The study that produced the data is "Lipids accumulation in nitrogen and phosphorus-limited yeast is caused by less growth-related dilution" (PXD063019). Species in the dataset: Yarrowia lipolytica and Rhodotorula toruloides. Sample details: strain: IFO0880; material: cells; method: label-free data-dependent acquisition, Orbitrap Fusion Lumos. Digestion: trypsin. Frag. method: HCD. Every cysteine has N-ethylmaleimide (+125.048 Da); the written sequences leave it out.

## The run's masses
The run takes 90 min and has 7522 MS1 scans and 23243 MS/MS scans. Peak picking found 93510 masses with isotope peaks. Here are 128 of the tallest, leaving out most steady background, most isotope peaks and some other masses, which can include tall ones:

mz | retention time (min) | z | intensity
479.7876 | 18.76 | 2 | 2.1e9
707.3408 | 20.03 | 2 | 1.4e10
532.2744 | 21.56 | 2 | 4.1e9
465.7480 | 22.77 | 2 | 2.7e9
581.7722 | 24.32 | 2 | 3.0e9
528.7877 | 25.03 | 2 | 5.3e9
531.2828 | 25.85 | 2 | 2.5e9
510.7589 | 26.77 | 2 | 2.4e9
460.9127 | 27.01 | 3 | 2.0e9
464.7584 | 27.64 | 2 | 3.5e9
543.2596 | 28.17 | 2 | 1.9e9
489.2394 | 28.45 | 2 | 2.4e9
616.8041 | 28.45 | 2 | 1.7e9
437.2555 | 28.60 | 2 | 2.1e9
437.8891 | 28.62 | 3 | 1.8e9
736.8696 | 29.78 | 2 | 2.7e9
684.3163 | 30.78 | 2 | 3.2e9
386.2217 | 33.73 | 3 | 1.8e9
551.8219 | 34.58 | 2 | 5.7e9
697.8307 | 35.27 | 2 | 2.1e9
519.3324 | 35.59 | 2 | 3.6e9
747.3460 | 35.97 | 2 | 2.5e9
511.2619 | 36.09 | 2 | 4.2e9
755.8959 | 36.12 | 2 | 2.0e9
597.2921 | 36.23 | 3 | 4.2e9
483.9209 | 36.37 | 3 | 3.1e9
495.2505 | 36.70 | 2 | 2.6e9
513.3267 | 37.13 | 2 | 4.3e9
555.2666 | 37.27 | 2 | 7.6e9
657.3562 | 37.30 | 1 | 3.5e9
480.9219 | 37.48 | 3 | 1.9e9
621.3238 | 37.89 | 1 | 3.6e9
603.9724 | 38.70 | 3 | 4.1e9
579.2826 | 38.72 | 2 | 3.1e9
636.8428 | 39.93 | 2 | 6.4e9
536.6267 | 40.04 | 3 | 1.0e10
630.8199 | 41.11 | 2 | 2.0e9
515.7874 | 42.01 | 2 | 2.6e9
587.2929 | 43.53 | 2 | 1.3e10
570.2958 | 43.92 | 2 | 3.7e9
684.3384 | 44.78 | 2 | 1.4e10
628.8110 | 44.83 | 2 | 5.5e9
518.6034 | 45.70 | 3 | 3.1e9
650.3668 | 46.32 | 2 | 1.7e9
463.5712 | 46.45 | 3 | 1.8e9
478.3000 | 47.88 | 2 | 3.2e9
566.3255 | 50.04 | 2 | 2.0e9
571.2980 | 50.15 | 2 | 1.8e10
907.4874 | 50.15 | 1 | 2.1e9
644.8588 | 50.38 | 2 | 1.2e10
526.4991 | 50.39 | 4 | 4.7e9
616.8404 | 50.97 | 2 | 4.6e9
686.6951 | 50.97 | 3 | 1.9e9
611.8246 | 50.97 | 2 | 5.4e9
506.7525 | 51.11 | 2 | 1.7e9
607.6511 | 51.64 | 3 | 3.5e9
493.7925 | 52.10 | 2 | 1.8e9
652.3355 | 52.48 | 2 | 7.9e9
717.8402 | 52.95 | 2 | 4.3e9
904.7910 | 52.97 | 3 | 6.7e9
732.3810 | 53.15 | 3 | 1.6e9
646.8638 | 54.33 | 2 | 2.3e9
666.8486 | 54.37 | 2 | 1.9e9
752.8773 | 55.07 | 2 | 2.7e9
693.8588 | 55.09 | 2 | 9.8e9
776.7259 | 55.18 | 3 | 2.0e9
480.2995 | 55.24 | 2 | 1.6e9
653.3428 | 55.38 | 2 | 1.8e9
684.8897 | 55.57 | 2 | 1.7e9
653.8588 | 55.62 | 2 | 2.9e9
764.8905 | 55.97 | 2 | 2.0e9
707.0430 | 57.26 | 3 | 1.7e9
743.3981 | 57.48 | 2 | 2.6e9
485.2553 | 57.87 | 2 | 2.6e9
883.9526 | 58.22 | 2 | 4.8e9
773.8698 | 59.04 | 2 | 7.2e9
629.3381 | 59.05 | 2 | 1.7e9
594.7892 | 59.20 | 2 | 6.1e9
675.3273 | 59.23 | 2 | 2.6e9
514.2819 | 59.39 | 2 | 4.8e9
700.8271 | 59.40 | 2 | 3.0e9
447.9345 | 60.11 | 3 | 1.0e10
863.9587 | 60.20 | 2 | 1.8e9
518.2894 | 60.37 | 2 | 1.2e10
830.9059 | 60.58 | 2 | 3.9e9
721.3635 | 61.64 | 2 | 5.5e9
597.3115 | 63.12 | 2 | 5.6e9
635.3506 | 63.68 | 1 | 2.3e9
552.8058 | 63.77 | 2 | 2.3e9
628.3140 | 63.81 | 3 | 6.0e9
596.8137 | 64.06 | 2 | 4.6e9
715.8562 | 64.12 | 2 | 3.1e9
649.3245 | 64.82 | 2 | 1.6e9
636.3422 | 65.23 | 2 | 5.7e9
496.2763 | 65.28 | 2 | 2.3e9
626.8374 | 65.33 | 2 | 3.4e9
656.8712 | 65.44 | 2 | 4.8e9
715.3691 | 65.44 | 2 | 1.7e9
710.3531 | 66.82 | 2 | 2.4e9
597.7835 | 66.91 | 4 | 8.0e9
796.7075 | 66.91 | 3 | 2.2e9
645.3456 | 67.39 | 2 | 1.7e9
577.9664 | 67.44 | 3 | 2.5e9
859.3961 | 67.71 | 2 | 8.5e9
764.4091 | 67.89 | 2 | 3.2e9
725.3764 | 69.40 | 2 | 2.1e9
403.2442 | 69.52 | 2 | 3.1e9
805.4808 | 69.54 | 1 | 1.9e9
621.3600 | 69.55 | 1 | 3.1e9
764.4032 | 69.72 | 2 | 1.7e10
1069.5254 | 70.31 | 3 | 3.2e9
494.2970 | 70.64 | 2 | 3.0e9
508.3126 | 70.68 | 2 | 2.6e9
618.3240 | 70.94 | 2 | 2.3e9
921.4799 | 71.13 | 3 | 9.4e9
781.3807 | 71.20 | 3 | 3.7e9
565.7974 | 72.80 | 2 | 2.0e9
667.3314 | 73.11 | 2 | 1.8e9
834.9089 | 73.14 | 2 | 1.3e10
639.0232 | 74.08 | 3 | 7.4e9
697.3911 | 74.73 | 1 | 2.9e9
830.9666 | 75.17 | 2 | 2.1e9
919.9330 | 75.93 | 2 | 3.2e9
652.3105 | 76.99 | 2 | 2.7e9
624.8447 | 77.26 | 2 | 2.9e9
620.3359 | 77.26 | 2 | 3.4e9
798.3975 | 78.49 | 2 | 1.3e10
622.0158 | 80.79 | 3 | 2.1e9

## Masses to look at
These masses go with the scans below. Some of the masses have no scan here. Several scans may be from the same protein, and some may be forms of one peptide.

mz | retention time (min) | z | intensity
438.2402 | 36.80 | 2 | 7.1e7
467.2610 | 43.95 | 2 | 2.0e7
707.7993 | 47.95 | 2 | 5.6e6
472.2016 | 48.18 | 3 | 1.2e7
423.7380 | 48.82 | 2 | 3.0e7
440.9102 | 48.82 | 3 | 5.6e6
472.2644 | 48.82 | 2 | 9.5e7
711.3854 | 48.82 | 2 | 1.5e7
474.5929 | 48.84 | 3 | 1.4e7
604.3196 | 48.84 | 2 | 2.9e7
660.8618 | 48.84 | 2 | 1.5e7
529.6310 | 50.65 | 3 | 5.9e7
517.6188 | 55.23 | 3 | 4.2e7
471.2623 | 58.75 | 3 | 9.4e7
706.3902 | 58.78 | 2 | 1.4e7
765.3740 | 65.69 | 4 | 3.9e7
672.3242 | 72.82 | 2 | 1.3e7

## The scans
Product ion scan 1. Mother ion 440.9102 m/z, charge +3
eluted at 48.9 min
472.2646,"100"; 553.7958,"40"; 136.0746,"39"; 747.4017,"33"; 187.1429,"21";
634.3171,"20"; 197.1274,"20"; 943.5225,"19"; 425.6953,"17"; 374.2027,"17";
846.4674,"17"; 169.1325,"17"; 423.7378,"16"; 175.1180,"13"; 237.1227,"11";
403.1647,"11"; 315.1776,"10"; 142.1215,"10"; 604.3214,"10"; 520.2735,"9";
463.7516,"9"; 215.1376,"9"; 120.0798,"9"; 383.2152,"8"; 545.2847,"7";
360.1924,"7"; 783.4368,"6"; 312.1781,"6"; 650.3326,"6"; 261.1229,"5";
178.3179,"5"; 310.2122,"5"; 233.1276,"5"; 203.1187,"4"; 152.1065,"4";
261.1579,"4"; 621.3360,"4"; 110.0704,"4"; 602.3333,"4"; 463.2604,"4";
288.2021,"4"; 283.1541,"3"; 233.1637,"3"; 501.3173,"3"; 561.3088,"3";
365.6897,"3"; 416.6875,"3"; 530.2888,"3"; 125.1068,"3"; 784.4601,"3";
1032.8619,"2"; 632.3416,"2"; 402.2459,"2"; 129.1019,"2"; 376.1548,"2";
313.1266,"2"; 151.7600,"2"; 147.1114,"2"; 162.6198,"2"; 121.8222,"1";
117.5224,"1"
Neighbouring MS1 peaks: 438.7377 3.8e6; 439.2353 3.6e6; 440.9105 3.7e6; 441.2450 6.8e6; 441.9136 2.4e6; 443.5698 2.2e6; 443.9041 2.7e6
Peptide: LTYPVLNHAHR
ID confidence: secure
Peak assignments: y8++ = 472.2646 | y9++ = 553.7958 | Imm-Y = 136.0746 | y6 = 747.4017 | a2 = 187.1429 | y5 = 634.3171 | b2-H2O = 197.1274 | y8 = 943.5225 | y6++ = 374.2027 | y7 = 846.4674 | y7++ = 423.7378 | y1 = 175.1180 | y8+++ = 315.1776 | y10++ = 604.3214 | y4 = 520.2735 | y8-NH3++ = 463.7516 | b2 = 215.1376 | y3 = 383.2152 | y9-NH3++ = 545.2847 | b3-H2O = 360.1924 | b7-H2O = 783.4368 | y2 = 312.1781 | int YP = 261.1229 | int PVL = 310.2122 | int YP-CO = 233.1276 | Imm-H = 110.0704 | y6-NH3++ = 365.6897

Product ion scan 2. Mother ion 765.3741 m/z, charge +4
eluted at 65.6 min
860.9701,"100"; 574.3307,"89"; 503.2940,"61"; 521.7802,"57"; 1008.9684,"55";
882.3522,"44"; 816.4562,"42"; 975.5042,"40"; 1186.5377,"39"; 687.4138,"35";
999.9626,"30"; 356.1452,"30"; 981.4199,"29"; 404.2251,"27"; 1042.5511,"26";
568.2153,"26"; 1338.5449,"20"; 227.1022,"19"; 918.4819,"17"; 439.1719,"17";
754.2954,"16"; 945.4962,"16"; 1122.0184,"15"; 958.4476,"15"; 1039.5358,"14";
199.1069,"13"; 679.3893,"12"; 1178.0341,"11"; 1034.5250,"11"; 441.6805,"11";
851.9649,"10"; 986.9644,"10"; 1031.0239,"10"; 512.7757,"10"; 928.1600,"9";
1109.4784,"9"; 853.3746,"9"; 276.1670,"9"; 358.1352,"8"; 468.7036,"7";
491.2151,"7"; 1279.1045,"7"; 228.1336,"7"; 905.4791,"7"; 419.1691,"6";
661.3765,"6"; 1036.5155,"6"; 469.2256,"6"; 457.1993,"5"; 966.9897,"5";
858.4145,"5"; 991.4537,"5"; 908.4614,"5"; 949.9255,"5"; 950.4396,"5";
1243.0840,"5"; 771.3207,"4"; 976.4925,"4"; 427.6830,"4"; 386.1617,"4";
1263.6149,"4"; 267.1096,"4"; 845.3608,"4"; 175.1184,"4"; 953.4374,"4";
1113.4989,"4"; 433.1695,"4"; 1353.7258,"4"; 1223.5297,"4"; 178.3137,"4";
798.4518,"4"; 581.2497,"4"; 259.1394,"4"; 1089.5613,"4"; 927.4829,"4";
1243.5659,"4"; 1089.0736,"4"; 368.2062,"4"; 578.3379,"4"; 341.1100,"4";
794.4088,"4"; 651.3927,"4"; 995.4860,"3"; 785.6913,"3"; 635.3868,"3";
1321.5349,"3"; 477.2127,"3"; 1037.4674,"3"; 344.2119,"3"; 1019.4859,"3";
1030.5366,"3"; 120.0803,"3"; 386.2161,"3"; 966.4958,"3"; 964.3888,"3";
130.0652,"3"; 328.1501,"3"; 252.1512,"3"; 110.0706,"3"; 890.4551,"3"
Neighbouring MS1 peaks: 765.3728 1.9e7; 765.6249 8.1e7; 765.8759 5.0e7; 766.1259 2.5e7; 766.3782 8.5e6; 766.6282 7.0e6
Peptide: DWHEWQVQNDPNRPLTPEELAVQTR
ID confidence: secure
Peak assignments: y15++ = 860.9701 | y5 = 574.3307 | y4 = 503.2940 | y9++ = 521.7802 | b16++ = 1008.9684 | b6 = 882.3522 | y7 = 816.4562 | y17++ = 975.5042 | b19++ = 1186.5377 | y6 = 687.4138 | b16-H2O++ = 999.9626 | int PEE = 356.1452 | b7 = 981.4199 | y3 = 404.2251 | y9 = 1042.5511 | b4 = 568.2153 | b10 = 1338.5449 | int PE = 227.1022 | y16++ = 918.4819 | b3 = 439.1719 | b5 = 754.2954 | y8 = 945.4962 | b18++ = 1122.0184 | b15++ = 958.4476 | y18++ = 1039.5358 | int TP = 199.1069 | int PNRPLT = 679.3893 | b19-NH3++ = 1178.0341 | b6++ = 441.6805 | y15-H2O++ = 851.9649 | y18-NH3++ = 1031.0239 | y9-H2O++ = 512.7757 | b8 = 1109.4784 | b13++ = 853.3746 | y2 = 276.1670 | int QND = 358.1352 | b7++ = 491.2151 | int QV = 228.1336 | int PEEL = 469.2256 | y17-NH3++ = 966.9897 | b15-NH3++ = 949.9255 | b20++ = 1243.0840 | int HE = 267.1096 | y1 = 175.1184 | b18-NH3++ = 1113.4989 | b6-NH3++ = 433.1695 | y12 = 1353.7258 | b9 = 1223.5297 | y7-H2O = 798.4518 | int HEWQ = 581.2497 | y2-NH3 = 259.1394 | y8-H2O = 927.4829 | y19++ = 1089.0736 | int PNR = 368.2062 | int PNRPL = 578.3379 | y6++ = 344.2119 | y18-H2O++ = 1030.5366 | y3-H2O = 386.2161 | y17-H2O++ = 966.4958 | b7-NH3 = 964.3888 | int TPE = 328.1501 | y4++ = 252.1512 | Imm-H = 110.0706

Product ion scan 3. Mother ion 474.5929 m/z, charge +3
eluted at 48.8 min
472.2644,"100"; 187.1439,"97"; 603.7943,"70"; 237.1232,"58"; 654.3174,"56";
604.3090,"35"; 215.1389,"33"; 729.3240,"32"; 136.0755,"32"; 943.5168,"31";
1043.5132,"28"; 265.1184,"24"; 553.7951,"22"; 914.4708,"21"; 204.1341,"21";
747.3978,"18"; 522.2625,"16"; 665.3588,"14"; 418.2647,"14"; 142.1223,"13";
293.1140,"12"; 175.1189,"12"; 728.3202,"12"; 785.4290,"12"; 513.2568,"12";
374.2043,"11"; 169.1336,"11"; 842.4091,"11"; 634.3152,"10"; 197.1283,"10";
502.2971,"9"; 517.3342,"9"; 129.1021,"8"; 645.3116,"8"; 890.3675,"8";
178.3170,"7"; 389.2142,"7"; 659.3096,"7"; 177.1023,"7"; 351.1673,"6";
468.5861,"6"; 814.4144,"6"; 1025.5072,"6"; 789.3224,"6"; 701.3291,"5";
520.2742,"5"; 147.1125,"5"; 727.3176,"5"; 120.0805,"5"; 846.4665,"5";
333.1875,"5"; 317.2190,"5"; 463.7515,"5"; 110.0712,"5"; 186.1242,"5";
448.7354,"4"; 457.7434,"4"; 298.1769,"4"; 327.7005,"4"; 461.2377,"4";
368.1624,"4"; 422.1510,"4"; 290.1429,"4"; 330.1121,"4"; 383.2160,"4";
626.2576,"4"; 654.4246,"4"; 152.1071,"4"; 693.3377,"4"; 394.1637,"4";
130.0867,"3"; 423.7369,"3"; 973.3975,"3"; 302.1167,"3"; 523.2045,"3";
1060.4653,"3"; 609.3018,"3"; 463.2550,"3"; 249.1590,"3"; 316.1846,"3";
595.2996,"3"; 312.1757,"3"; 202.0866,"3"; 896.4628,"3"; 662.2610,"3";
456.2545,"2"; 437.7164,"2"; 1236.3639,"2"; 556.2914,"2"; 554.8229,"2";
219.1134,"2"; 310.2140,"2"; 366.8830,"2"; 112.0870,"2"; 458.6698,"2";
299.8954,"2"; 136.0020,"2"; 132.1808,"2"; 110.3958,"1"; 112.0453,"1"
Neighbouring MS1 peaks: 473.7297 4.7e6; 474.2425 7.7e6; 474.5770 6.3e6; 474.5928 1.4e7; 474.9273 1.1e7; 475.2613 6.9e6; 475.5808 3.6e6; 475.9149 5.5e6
Relative to scan 1, the neutral mass is about 101.05 Da heavier. The two peak together, so the shorter may have broken off the longer in the ion source. The peaks in common include scan 1's y6, y6++, y7, y7++, y8, y8++, y9++ and y10++. Shifted by that mass: scan 1's b2 to 316.1846 (b3 here).
Peptide: TLTYPVLNHAHR
ID confidence: secure
Peak assignments: y8++ = 472.2644 | a2 = 187.1439 | int TY-CO = 237.1232 | y10++ = 604.3090 | b2 = 215.1389 | Imm-Y = 136.0755 | y8 = 943.5168 | int TY = 265.1184 | y9++ = 553.7951 | y6 = 747.3978 | y1 = 175.1189 | y6++ = 374.2043 | y5 = 634.3152 | b2-H2O = 197.1283 | parent-H2O+++ = 468.5861 | y4 = 520.2742 | y7 = 846.4665 | y8-NH3++ = 463.7515 | Imm-H = 110.0712 | b3-H2O = 298.1769 | b4-H2O = 461.2377 | y3 = 383.2160 | y7++ = 423.7369 | b3 = 316.1846 | y2 = 312.1757 | int PVL = 310.2140 | Imm-R-NH3 = 112.0870

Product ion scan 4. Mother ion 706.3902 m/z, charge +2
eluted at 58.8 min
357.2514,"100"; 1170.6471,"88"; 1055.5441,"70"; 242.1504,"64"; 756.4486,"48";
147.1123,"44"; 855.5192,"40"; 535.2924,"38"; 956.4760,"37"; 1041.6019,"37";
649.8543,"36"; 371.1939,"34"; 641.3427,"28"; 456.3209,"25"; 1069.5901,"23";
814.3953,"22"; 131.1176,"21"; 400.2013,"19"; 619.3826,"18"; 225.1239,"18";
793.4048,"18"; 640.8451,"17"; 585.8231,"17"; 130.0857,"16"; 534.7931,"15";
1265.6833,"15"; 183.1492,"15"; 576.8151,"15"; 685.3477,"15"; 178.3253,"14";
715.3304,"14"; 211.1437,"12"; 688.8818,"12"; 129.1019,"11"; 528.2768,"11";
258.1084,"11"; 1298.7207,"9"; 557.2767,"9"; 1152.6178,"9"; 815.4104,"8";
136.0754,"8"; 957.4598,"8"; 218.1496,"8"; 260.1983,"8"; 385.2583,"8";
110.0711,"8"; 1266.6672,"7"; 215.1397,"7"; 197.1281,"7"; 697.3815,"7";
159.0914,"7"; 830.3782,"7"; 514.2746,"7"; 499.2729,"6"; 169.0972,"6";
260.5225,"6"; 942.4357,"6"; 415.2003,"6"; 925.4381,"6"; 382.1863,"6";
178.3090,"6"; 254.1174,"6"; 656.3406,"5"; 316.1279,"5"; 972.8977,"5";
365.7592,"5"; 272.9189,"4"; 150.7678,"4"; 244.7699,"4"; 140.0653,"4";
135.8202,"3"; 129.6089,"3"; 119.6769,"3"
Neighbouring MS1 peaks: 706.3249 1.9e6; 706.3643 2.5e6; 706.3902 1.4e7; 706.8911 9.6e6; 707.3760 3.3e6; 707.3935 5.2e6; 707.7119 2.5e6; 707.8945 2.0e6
Peptide: IQEWVHYVPIK
ID confidence: secure
Peak assignments: y3 = 357.2514 | y9 = 1170.6471 | b8 = 1055.5441 | b2 = 242.1504 | y6 = 756.4486 | y1 = 147.1123 | y7 = 855.5192 | b7 = 956.4760 | y8 = 1041.6019 | y10++ = 649.8543 | b3 = 371.1939 | y10-NH3++ = 641.3427 | y4 = 456.3209 | int VHY = 400.2013 | y5 = 619.3826 | b2-NH3 = 225.1239 | b6 = 793.4048 | y10-H2O++ = 640.8451 | y9++ = 585.8231 | y1-NH3 = 130.0857 | b10 = 1265.6833 | int PI-CO = 183.1492 | y9-H2O++ = 576.8151 | int PI = 211.1437 | y1-H2O = 129.1019 | b8++ = 528.2768 | int QE = 258.1084 | y10 = 1298.7207 | b4 = 557.2767 | y9-H2O = 1152.6178 | Imm-Y = 136.0754 | y2 = 260.1983 | Imm-H = 110.0711 | int VP = 197.1281 | parent-H2O++ = 697.3815 | Imm-W = 159.0914 | int VHYV = 499.2729 | int EWV = 415.2003 | b5 = 656.3406

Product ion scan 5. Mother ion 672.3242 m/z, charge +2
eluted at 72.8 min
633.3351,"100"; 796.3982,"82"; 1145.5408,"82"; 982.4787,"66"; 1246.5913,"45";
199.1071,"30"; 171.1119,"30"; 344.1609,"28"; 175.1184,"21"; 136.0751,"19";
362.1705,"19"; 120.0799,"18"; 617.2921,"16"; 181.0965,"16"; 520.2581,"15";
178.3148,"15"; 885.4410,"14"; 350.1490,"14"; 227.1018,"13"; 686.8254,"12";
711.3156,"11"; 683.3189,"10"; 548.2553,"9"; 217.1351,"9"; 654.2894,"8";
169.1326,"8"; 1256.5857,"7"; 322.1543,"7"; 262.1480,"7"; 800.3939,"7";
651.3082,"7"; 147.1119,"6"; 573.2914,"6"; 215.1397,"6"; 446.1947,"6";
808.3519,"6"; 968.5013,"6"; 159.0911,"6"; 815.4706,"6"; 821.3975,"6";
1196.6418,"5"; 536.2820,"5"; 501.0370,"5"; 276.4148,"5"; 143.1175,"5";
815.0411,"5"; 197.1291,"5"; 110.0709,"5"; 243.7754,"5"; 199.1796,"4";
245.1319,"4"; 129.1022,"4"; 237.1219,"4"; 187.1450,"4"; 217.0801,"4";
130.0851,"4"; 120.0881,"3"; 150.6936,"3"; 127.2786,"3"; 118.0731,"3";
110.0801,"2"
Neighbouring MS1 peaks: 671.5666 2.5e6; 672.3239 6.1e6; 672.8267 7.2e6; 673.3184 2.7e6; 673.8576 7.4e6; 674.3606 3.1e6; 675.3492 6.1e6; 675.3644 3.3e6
Peptide: PTYWYPFVDR
ID confidence: secure
Peak assignments: y5 = 633.3351 | y6 = 796.3982 | y8 = 1145.5408 | y7 = 982.4787 | y9 = 1246.5913 | b2 = 199.1071 | a2 = 171.1119 | b3-H2O = 344.1609 | y1 = 175.1184 | Imm-Y = 136.0751 | b3 = 362.1705 | Imm-F = 120.0799 | b2-H2O = 181.0965 | a4 = 520.2581 | int YW = 350.1490 | b5 = 711.3156 | a5 = 683.3189 | b4 = 548.2553 | int YW-CO = 322.1543 | Imm-W = 159.0911 | y4 = 536.2820

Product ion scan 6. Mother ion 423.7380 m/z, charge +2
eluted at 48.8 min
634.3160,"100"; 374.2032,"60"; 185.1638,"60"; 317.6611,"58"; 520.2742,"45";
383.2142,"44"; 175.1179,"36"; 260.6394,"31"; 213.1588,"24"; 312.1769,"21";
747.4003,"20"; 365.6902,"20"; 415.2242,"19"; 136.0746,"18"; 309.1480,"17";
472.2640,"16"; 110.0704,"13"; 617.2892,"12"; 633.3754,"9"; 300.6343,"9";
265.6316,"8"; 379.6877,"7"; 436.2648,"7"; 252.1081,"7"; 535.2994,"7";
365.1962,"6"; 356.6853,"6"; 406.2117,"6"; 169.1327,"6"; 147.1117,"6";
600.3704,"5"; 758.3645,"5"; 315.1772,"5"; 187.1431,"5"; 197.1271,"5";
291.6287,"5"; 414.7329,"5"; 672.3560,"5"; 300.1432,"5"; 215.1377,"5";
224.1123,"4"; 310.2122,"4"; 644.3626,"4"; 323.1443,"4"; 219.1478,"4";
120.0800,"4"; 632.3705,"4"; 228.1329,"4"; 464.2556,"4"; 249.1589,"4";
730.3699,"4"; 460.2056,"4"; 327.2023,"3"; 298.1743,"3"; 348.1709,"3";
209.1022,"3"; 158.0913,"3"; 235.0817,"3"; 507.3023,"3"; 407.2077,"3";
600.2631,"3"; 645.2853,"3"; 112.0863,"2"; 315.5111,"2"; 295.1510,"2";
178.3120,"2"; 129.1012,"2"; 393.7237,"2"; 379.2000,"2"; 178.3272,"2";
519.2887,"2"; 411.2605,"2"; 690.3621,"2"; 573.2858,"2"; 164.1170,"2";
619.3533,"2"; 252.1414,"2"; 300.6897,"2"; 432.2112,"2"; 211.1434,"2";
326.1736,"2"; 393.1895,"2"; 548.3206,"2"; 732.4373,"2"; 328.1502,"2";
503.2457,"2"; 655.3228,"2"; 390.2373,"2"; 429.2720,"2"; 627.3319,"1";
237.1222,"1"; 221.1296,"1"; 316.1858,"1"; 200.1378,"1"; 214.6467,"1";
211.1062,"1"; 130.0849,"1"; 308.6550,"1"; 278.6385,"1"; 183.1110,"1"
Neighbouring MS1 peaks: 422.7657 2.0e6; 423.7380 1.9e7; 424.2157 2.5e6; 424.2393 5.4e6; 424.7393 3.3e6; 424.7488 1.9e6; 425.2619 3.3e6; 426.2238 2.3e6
Compared with scan 1, the neutral mass is about 474.25 Da lighter. The two peak together, so the shorter may have broken off the longer in the ion source. The peaks in common include that scan's y1, y2, y3, y4, y5, y6 and y6++.
Peptide: VLNHAHR
ID confidence: secure
Peak assignments: y5 = 634.3160 | y6++ = 374.2032 | a2 = 185.1638 | y5++ = 317.6611 | y4 = 520.2742 | y3 = 383.2142 | y1 = 175.1179 | y4++ = 260.6394 | b2 = 213.1588 | y2 = 312.1769 | y6 = 747.4003 | y6-NH3++ = 365.6902 | parent-NH3++ = 415.2242 | y5-NH3++ = 309.1480 | Imm-H = 110.0704 | y5-NH3 = 617.2892 | a4 = 436.2648 | int NH = 252.1081 | b5 = 535.2994 | parent-H2O++ = 414.7329 | b6 = 672.3560 | int NH-CO = 224.1123 | a6 = 644.3626 | int NHA = 323.1443 | int LN = 228.1329 | b4 = 464.2556 | y6-NH3 = 730.3699 | int NHAH = 460.2056 | b3 = 327.2023 | int HA = 209.1022 | y1-NH3 = 158.0913 | a5 = 507.3023 | Imm-R-NH3 = 112.0863 | y2-NH3 = 295.1510 | y4-NH3 = 503.2457 | b6-NH3 = 655.3228 | int LN-CO = 200.1378

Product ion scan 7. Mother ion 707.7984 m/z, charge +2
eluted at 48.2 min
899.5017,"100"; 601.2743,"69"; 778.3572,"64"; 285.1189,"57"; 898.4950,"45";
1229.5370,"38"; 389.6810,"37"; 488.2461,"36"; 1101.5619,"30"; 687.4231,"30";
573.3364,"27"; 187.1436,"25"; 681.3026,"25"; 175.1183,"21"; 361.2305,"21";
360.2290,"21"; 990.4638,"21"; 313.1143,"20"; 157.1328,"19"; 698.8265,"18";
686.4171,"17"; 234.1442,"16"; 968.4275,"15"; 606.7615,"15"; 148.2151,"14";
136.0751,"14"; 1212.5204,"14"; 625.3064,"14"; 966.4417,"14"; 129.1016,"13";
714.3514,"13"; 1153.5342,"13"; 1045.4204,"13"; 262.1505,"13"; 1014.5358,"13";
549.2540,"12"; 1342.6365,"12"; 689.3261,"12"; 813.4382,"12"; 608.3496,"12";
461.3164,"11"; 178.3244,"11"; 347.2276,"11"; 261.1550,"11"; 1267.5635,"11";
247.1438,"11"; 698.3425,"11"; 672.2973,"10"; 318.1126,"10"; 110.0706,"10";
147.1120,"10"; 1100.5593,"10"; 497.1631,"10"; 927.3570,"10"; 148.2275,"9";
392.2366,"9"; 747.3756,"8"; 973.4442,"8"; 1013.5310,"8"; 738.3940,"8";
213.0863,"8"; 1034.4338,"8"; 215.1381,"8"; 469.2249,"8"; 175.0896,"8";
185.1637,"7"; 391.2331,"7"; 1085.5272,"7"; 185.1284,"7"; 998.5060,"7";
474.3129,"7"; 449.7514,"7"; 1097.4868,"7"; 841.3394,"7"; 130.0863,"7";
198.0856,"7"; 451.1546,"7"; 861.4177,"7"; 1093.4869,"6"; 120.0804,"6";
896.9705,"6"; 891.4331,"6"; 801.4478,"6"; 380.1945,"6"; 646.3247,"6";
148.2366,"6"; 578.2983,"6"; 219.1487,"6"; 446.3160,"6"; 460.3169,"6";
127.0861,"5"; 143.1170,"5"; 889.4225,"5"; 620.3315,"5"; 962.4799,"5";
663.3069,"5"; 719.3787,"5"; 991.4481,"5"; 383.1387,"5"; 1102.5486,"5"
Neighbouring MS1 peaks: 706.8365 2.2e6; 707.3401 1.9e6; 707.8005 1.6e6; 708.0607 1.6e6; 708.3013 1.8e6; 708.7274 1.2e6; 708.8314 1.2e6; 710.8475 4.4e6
Peptide: AMDMCLHPESR
ID confidence: probable
Peak assignments: y4 = 488.2461 | y1 = 175.1183 | y9++ = 606.7615 | y9 = 1212.5204 | y5 = 625.3064 | y7 = 966.4417 | y2 = 262.1505 | y8++ = 549.2540 | b3 = 318.1126 | Imm-H = 110.0706 | b7 = 927.3570 | y6 = 738.3940 | a2 = 175.0896 | y8 = 1097.4868

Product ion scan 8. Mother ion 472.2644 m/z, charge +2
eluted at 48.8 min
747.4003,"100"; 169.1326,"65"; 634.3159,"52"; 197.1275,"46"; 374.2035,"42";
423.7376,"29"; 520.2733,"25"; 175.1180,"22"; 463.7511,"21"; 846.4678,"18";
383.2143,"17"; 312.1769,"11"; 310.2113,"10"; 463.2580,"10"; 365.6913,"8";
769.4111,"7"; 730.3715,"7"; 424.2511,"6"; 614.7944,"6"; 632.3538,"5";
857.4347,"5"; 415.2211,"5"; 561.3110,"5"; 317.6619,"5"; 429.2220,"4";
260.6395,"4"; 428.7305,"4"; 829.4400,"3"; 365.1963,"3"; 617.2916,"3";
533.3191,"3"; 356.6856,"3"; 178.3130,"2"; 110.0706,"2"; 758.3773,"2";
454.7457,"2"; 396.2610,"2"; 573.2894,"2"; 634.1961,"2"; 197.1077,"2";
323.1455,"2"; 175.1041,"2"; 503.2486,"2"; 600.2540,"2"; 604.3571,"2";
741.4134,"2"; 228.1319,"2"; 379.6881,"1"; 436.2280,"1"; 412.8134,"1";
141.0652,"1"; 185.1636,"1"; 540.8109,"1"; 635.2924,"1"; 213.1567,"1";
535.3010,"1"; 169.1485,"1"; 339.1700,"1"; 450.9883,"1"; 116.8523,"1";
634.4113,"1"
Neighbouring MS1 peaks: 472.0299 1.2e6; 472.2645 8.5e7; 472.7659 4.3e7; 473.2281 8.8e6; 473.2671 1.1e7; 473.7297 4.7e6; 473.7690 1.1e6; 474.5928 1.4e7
Relative to scan 6, the neutral mass is about 97.05 Da heavier. The two peak together, so the shorter may have broken off the longer in the ion source. The peaks in common include scan 6's y2, y3, y4, y4++, y5, y5++, y6 and y6++. Moved by the same mass: that scan's b2 to 310.2113 (b3 here), b3 to 424.2511 (b4 here), b4 to 561.3110 (b5 here), b5 to 632.3538 (b6 here), b6 to 769.4111 (b7 here).
Peptide: PVLNHAHR
ID confidence: secure
Peak assignments: y6 = 747.4003 | a2 = 169.1326 | y5 = 634.3159 | b2 = 197.1275 | y6++ = 374.2035 | y7++ = 423.7376 | y4 = 520.2733 | y1 = 175.1180 | parent-NH3++ = 463.7511 | y7 = 846.4678 | y3 = 383.2143 | y2 = 312.1769 | b3 = 310.2113 | parent-H2O++ = 463.2580 | y6-NH3++ = 365.6913 | b7 = 769.4111 | y6-NH3 = 730.3715 | b4 = 424.2511 | b6 = 632.3538 | y7-NH3++ = 415.2211 | b5 = 561.3110 | y5++ = 317.6619 | y4++ = 260.6395 | y7-NH3 = 829.4400 | y5-NH3 = 617.2916 | a5 = 533.3191 | Imm-H = 110.0706 | a4 = 396.2610 | int NHA = 323.1455 | y4-NH3 = 503.2486 | a6 = 604.3571 | a7 = 741.4134 | int LN = 228.1319 | int LNHA = 436.2280

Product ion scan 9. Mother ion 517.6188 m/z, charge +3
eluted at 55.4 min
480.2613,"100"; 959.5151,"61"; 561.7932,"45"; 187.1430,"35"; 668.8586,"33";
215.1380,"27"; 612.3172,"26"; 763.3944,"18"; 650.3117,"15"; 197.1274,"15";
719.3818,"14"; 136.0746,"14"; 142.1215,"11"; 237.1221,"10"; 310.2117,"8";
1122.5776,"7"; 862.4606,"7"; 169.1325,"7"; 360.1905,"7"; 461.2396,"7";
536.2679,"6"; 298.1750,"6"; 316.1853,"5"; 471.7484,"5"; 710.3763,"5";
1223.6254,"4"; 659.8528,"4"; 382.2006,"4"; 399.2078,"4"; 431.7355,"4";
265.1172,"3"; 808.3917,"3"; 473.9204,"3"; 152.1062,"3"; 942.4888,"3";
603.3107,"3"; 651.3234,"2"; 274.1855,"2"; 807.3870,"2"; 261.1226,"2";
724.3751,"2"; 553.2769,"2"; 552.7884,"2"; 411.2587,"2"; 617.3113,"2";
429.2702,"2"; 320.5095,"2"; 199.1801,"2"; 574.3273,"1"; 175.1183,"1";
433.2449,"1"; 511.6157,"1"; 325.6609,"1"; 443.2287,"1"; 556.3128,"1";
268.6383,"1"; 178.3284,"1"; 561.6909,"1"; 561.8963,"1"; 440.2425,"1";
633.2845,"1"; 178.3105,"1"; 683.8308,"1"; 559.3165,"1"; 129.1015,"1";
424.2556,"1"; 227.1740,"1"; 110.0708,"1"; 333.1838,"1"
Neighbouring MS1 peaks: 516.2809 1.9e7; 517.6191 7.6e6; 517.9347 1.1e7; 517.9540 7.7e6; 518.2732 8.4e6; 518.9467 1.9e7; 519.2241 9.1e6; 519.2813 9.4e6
Against scan 3, the neutral mass is about 129.08 Da heavier. Shared peaks include that scan's y1. Shifted by that mass, divided by the ion's charge: that scan's y5 to 763.3944 (y6 here), y10++ to 668.8586 (y11++ here).
Peptide: ITLTYPVLNHAH[Oxidation]R
ID confidence: favoured
Peak assignments: y8++ = 480.2613 | y8 = 959.5151 | y9++ = 561.7932 | a2 = 187.1430 | y11++ = 668.8586 | b2 = 215.1380 | y10++ = 612.3172 | y6 = 763.3944 | y5 = 650.3117 | b2-H2O = 197.1274 | y12++ = 719.3818 | Imm-Y = 136.0746 | int TY-CO = 237.1221 | b3-H2O = 310.2117 | y9 = 1122.5776 | y7 = 862.4606 | int YPV = 360.1905 | int TYPV = 461.2396 | y4 = 536.2679 | int TLT-H2O = 298.1750 | int TLT = 316.1853 | y8-NH3++ = 471.7484 | y12-H2O++ = 710.3763 | y10 = 1223.6254 | y11-H2O++ = 659.8528 | y6++ = 382.2006 | y3 = 399.2078 | y7++ = 431.7355 | int TY = 265.1172 | y8-NH3 = 942.4888 | y10-H2O++ = 603.3107 | int YP = 261.1226 | y9-NH3++ = 553.2769 | b4-H2O = 411.2587 | b4 = 429.2702 | b5-H2O = 574.3273 | y1 = 175.1183 | parent-H2O+++ = 511.6157 | y5++ = 325.6609 | y4++ = 268.6383 | y5-NH3 = 633.2845 | int PVLN = 424.2556 | Imm-H = 110.0708

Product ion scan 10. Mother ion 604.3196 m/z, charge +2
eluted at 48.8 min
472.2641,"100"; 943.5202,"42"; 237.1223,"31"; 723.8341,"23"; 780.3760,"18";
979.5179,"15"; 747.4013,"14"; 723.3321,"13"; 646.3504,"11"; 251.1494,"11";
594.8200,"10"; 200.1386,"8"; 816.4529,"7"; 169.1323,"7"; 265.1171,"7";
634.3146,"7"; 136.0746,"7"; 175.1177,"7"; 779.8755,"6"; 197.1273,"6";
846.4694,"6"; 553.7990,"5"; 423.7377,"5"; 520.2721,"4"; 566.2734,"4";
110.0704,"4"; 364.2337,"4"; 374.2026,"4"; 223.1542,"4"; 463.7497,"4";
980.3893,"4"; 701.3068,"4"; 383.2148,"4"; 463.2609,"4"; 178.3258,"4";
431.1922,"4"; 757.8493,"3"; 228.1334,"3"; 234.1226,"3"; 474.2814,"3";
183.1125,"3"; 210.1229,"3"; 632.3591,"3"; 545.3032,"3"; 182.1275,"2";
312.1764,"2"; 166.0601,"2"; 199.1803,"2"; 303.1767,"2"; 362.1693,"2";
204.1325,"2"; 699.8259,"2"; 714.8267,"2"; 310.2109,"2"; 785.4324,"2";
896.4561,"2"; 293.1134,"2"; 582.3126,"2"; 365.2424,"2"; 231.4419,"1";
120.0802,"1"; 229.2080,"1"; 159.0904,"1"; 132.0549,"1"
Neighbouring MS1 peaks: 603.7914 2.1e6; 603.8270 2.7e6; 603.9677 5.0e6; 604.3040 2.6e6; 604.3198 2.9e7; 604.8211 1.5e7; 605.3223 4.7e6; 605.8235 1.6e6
Compared with scan 1, this peptide measures about 113.08 Da lighter. The two peak together, so the shorter may have broken off the longer in the ion source. The peaks in common include scan 1's y5, y6, y6++, y7, y7++, y8, y8++ and y9++.
Peptide: TYPVLNHAHR
ID confidence: secure
Peak assignments: y8++ = 472.2641 | y8 = 943.5202 | a2 = 237.1223 | y6 = 747.4013 | int LN-CO = 200.1386 | int PV-CO = 169.1323 | b2 = 265.1171 | y5 = 634.3146 | Imm-Y = 136.0746 | y1 = 175.1177 | int PV = 197.1273 | y7 = 846.4694 | y9++ = 553.7990 | y7++ = 423.7377 | y4 = 520.2721 | Imm-H = 110.0704 | y6++ = 374.2026 | y8-NH3++ = 463.7497 | y3 = 383.2148 | int LN = 228.1334 | y2 = 312.1764 | b3 = 362.1693 | int PVL = 310.2109 | b8 = 896.4561

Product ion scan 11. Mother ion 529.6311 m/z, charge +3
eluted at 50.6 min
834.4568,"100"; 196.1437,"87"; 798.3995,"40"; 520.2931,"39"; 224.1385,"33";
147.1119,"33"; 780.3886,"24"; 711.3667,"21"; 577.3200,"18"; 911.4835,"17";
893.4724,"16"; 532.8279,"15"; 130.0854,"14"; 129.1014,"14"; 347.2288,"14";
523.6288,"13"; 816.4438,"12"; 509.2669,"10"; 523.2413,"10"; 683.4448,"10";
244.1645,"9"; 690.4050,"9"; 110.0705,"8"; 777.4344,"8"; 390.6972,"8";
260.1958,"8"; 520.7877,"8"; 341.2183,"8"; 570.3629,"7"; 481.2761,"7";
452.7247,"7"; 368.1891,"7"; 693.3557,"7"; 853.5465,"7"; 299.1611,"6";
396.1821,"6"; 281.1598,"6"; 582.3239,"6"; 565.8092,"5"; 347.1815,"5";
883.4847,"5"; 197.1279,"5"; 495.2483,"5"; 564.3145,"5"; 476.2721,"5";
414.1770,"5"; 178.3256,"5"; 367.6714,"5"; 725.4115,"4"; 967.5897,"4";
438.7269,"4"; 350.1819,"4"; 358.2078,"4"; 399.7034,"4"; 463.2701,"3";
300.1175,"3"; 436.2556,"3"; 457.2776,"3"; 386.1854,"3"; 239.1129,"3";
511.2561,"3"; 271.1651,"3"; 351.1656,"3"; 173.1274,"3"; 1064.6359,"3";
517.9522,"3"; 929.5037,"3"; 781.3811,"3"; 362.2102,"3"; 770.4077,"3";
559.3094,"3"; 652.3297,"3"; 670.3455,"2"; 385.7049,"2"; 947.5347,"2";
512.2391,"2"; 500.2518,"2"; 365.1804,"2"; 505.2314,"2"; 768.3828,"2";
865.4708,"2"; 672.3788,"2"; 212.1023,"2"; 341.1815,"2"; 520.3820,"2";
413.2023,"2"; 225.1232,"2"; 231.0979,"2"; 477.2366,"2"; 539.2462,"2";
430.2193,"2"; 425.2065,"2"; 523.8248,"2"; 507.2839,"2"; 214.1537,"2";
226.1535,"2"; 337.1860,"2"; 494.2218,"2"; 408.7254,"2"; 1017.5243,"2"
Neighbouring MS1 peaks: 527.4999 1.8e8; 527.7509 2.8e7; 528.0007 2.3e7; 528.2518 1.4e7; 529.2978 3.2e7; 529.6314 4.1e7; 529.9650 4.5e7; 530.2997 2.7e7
Peptide: HTFHPNGLLLVNPK
ID confidence: secure
Peak assignments: y1 = 147.1119 | y10++ = 532.8279 | y1-NH3 = 130.0854 | y1-H2O = 129.1014 | parent-H2O+++ = 523.6288 | b9++ = 509.2669 | b4 = 523.2413 | y6 = 683.4448 | y2 = 244.1645 | Imm-H = 110.0705 | y5 = 570.3629 | b8++ = 452.7247 | y8 = 853.5465 | b7++ = 396.1821 | b10++ = 565.8092 | a4 = 495.2483 | b6++ = 367.6714 | y13++ = 725.4115 | y9 = 967.5897 | y3 = 358.2078 | y4 = 457.2776 | b3 = 386.1854 | b2 = 239.1129 | y10 = 1064.6359 | b4-H2O = 505.2314 | y3-NH3 = 341.1815 | y2-H2O = 226.1535 | b9 = 1017.5243

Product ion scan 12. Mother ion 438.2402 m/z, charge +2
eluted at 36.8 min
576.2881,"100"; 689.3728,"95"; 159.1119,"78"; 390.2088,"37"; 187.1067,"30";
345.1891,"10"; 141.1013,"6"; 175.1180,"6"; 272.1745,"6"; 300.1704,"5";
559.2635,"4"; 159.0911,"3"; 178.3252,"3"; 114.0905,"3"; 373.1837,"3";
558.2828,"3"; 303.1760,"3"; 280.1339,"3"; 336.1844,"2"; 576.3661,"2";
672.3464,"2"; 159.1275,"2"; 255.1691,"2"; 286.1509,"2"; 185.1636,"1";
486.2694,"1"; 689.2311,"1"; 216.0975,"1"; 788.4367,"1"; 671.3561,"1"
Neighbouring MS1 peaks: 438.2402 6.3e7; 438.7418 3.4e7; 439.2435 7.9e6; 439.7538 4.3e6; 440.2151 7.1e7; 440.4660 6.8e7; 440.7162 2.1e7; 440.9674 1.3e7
Peptide: SVIWSQR
ID confidence: secure
Peak assignments: y4 = 576.2881 | y5 = 689.3728 | a2 = 159.1119 | y3 = 390.2088 | b2 = 187.1067 | y5++ = 345.1891 | y1 = 175.1180 | int IW-CO = 272.1745 | int IW = 300.1704 | y4-NH3 = 559.2635 | Imm-W = 159.0911 | y3-NH3 = 373.1837 | y4-H2O = 558.2828 | y2 = 303.1760 | y4-NH3++ = 280.1339 | y5-H2O++ = 336.1844 | y5-NH3 = 672.3464 | y2-NH3 = 286.1509 | b4 = 486.2694 | int SQ = 216.0975 | y6 = 788.4367 | y5-H2O = 671.3561

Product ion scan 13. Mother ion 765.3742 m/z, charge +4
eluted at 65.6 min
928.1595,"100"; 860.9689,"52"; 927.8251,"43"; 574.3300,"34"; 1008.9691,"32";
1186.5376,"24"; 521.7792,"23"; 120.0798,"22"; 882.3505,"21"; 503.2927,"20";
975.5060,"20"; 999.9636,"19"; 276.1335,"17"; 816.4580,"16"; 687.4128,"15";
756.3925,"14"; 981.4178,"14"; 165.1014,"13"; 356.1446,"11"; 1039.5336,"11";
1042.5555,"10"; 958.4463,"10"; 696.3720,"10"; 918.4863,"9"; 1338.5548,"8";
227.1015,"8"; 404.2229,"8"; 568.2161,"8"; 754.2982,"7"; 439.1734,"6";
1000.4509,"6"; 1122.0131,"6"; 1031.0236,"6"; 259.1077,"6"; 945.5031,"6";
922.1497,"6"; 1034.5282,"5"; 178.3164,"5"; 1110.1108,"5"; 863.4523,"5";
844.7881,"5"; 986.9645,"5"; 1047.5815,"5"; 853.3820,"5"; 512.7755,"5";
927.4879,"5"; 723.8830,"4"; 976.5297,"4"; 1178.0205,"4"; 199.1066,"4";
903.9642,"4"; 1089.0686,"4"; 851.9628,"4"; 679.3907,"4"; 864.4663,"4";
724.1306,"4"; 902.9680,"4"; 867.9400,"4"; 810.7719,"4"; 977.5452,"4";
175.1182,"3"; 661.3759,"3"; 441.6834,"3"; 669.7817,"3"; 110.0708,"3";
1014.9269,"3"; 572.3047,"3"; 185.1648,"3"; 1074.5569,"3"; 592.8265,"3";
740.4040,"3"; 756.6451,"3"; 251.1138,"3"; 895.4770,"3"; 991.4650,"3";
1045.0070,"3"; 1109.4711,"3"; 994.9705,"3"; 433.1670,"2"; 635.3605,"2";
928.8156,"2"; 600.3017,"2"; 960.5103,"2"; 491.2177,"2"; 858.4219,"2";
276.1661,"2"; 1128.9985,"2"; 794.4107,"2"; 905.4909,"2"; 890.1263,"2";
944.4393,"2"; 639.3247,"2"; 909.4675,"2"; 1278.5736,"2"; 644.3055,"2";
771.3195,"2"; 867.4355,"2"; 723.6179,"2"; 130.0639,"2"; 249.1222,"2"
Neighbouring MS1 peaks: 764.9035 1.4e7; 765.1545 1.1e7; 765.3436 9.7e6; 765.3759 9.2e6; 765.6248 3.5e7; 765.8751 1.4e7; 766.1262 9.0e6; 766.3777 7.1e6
The same precursor as scan 2 and at about the same time. Recurring here: that scan's y8, y9, y9++, y15++, y16++, y17++, y18++ and y19++.
Peptide: DWHEWQVQNDPNRPLTPEELAVQTR
ID confidence: secure
Peak assignments: y15++ = 860.9689 | y5 = 574.3300 | b16++ = 1008.9691 | b19++ = 1186.5376 | y9++ = 521.7792 | b6 = 882.3505 | y4 = 503.2927 | y17++ = 975.5060 | b16-H2O++ = 999.9636 | y7 = 816.4580 | y6 = 687.4128 | b7 = 981.4178 | int PEE = 356.1446 | y18++ = 1039.5336 | y9 = 1042.5555 | b15++ = 958.4463 | y16++ = 918.4863 | b10 = 1338.5548 | int PE = 227.1015 | y3 = 404.2229 | b4 = 568.2161 | b5 = 754.2982 | b3 = 439.1734 | b16-NH3++ = 1000.4509 | b18++ = 1122.0131 | y18-NH3++ = 1031.0236 | y8 = 945.5031 | b13++ = 853.3820 | y9-H2O++ = 512.7755 | y8-H2O = 927.4879 | b19-NH3++ = 1178.0205 | int TP = 199.1066 | y19++ = 1089.0686 | y15-H2O++ = 851.9628 | int PNRPLT = 679.3907 | y1 = 175.1182 | b6++ = 441.6834 | b10++ = 669.7817 | Imm-H = 110.0708 | y10++ = 572.3047 | b8 = 1109.4711 | b6-NH3++ = 433.1670 | b7++ = 491.2177 | y2 = 276.1661 | y16-H2O++ = 909.4675

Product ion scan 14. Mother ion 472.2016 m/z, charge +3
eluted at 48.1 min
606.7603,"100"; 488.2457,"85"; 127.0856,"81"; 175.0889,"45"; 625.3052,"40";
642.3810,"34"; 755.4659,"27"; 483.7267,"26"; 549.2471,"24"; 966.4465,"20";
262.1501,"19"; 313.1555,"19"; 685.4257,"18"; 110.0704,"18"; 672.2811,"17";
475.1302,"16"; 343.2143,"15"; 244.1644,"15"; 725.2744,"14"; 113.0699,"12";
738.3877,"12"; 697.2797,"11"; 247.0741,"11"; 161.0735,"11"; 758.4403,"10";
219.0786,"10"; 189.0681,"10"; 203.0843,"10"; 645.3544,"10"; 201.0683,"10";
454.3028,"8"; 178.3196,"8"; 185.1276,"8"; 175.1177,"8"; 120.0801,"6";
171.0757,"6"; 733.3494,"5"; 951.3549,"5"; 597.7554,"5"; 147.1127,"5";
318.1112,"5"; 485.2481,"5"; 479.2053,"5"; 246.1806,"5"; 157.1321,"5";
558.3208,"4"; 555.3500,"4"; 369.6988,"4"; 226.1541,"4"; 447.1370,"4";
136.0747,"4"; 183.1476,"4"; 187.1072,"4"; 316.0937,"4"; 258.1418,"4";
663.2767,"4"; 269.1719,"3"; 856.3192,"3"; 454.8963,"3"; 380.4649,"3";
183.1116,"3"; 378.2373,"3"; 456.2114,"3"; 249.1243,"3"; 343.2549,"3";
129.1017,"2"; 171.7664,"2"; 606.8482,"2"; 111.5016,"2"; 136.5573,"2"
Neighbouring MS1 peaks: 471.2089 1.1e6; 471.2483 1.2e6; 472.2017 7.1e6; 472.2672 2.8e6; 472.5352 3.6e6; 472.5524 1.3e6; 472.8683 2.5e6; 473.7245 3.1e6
Same neutral mass as scan 7, at another charge and at about the same time. Recurring here: that scan's y1, y2, y4, y5, y6, y7, y8++ and y9++.
Peptide: AMDMCLHPESR
ID confidence: secure
Peak assignments: y9++ = 606.7603 | y4 = 488.2457 | a2 = 175.0889 | y5 = 625.3052 | y7++ = 483.7267 | y8++ = 549.2471 | y7 = 966.4465 | y2 = 262.1501 | y5++ = 313.1555 | Imm-H = 110.0704 | y10++ = 672.2811 | int DMC = 475.1302 | y6 = 738.3877 | int MD = 247.0741 | int MD-CO = 219.0786 | b2 = 203.0843 | y1 = 175.1177 | y9-H2O++ = 597.7554 | b3 = 318.1112 | int CLH = 479.2053 | y6++ = 369.6988 | y10-H2O++ = 663.2767

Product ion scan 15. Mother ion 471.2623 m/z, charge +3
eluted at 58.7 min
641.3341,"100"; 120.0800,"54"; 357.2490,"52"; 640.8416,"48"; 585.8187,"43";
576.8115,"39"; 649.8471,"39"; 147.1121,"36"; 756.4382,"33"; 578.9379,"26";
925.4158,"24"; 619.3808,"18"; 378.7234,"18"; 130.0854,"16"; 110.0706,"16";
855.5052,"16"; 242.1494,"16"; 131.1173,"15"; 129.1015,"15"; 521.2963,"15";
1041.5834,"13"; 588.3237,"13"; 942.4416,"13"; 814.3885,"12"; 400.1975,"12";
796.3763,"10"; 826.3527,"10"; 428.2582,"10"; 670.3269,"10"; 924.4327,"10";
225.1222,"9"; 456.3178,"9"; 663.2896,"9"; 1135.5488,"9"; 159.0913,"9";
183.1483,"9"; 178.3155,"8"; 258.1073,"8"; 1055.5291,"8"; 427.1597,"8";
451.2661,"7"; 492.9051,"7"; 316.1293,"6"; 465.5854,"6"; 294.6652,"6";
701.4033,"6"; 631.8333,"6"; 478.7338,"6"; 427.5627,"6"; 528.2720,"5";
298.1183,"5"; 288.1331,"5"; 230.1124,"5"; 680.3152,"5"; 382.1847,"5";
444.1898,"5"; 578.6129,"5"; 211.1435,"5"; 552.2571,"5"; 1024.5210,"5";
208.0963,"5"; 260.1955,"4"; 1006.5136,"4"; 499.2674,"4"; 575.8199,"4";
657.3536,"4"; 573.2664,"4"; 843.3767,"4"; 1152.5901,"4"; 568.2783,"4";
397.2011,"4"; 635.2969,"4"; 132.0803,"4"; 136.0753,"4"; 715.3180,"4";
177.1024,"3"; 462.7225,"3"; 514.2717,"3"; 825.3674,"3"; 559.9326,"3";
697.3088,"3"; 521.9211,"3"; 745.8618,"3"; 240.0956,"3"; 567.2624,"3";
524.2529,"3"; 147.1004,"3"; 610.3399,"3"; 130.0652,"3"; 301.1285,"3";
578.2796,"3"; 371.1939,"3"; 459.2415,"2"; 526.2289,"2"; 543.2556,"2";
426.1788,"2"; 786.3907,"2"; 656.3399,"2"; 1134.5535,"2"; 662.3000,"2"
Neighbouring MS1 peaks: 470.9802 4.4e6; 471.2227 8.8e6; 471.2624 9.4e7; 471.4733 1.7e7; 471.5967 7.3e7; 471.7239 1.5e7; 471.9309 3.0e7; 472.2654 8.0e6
The same neutral mass as scan 4, at another charge and at about the same time. Recurring here: that scan's y3, y4, y5, y6, y7, y8, y9++ and y10++.
Peptide: IQEWVHYVPIK
ID confidence: secure
Peak assignments: y10-NH3++ = 641.3341 | y3 = 357.2490 | y10-H2O++ = 640.8416 | y9++ = 585.8187 | y9-H2O++ = 576.8115 | y10++ = 649.8471 | y1 = 147.1121 | y6 = 756.4382 | y5 = 619.3808 | y6++ = 378.7234 | y1-NH3 = 130.0854 | Imm-H = 110.0706 | y7 = 855.5052 | b2 = 242.1494 | y1-H2O = 129.1015 | y8++ = 521.2963 | y8 = 1041.5834 | int VHY = 400.1975 | y7++ = 428.2582 | b2-NH3 = 225.1222 | y4 = 456.3178 | b9-NH3 = 1135.5488 | Imm-W = 159.0913 | int PI-CO = 183.1483 | int QE = 258.1073 | b8 = 1055.5291 | int EW = 316.1293 | parent-NH3+++ = 465.5854 | b7++ = 478.7338 | b8++ = 528.2720 | int EW-H2O = 298.1183 | int EW-CO = 288.1331 | int QE-CO = 230.1124 | int QEW = 444.1898 | int PI = 211.1435 | int EWVH = 552.2571 | y2 = 260.1955 | int VHYV = 499.2674 | b9 = 1152.5901 | b9-NH3++ = 568.2783 | b6++ = 397.2011 | Imm-Y = 136.0753 | int QE-H2O = 240.0956 | int HY = 301.1285 | b3 = 371.1939 | int QEWV = 543.2556 | int QEW-H2O = 426.1788 | b5 = 656.3399

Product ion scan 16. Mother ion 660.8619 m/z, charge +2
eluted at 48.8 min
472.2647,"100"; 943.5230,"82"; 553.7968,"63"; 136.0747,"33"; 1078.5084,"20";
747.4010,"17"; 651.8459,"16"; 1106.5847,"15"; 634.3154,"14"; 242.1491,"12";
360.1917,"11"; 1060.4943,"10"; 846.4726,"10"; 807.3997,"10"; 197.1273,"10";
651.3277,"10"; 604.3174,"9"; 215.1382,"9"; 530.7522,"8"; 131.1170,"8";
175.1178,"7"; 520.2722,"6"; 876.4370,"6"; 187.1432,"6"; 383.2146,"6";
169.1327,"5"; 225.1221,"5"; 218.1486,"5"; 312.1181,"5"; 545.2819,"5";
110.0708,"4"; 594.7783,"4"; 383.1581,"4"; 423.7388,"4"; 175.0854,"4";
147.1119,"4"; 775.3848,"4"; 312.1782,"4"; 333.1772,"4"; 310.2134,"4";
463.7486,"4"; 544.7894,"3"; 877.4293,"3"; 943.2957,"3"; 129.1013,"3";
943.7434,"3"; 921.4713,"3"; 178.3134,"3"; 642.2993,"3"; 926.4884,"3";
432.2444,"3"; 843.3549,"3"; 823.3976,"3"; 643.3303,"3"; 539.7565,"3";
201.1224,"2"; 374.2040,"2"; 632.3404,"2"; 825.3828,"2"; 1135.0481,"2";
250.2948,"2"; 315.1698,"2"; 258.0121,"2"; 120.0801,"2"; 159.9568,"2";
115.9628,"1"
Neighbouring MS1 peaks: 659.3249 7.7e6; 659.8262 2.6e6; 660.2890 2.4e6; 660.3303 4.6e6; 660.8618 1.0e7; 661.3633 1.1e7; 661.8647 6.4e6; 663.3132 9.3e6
Same neutral mass as scan 1, in a different charge state and at about the same time. The peaks in common include scan 1's y6, y6++, y7, y7++, y8, y8++, y9++ and y10++.
Peptide: LTYPVLNHAHR
ID confidence: secure
Peak assignments: y8++ = 472.2647 | y8 = 943.5230 | y9++ = 553.7968 | Imm-Y = 136.0747 | y6 = 747.4010 | y9 = 1106.5847 | y5 = 634.3154 | b3-H2O = 360.1917 | y7 = 846.4726 | b2-H2O = 197.1273 | y10++ = 604.3174 | b2 = 215.1382 | y1 = 175.1178 | y4 = 520.2722 | a2 = 187.1432 | y3 = 383.2146 | y9-NH3++ = 545.2819 | Imm-H = 110.0708 | y7++ = 423.7388 | y2 = 312.1782 | int PVL = 310.2134 | y8-NH3++ = 463.7486 | y8-NH3 = 926.4884 | y6++ = 374.2040

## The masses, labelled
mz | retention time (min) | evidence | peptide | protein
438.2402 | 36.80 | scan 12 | SVIWSQR | Glycosyltransferase family 90 protein (A0A2T0A023)
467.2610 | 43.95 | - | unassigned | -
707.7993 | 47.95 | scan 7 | AMDMCLHPESR | Glycosyltransferase family 90 protein (A0A2T0A023)
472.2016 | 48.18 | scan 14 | AMDMCLHPESR | Glycosyltransferase family 90 protein (A0A2T0A023)
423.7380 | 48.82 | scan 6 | VLNHAHR | 6-phosphogluconolactonase (A0A061BJ87)
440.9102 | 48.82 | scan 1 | LTYPVLNHAHR | 6-phosphogluconolactonase (A0A061BJ87)
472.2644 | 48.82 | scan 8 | PVLNHAHR | 6-phosphogluconolactonase (A0A061BJ87)
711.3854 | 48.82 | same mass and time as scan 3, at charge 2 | TLTYPVLNHAHR | 6-phosphogluconolactonase (A0A061BJ87)
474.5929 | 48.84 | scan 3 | TLTYPVLNHAHR | 6-phosphogluconolactonase (A0A061BJ87)
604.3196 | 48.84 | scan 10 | TYPVLNHAHR | 6-phosphogluconolactonase (A0A061BJ87)
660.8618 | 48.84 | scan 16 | LTYPVLNHAHR | 6-phosphogluconolactonase (A0A061BJ87)
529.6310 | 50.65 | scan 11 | HTFHPNGLLLVNPK | Glycosyltransferase family 90 protein (A0A2T0A023)
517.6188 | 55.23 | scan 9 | ITLTYPVLNHAH[Oxidation]R (uncertain) | 6-phosphogluconolactonase (A0A061BJ87), if the peptide is right
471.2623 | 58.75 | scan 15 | IQEWVHYVPIK | Glycosyltransferase family 90 protein (A0A2T0A023)
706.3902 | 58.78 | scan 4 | IQEWVHYVPIK | Glycosyltransferase family 90 protein (A0A2T0A023)
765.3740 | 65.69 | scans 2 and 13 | DWHEWQVQNDPNRPLTPEELAVQTR | Glycosyltransferase family 90 protein (A0A2T0A023)
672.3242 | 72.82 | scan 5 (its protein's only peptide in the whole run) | PTYWYPFVDR | Alkaline-phosphatase-like, core domain-containing protein (A0A0K3CFL9) (rests on one peptide)

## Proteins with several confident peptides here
- Scans 1, 3, 6, 8, 10 and 16: 5 peptides of 6-phosphogluconolactonase (RHTO0S_27e00298g, A0A061BJ87). These scans cover residues 195-206 of its 269 residues. Scan 9 may belong here too.
- Scans 2, 4, 7, 11, 12, 13, 14 and 15: 5 peptides of Glycosyltransferase family 90 protein (AAT19DRAFT_10214, A0A2T0A023). These scans cover residues 168-206, 428-438, 533-539 and 652-662 of its 741 residues.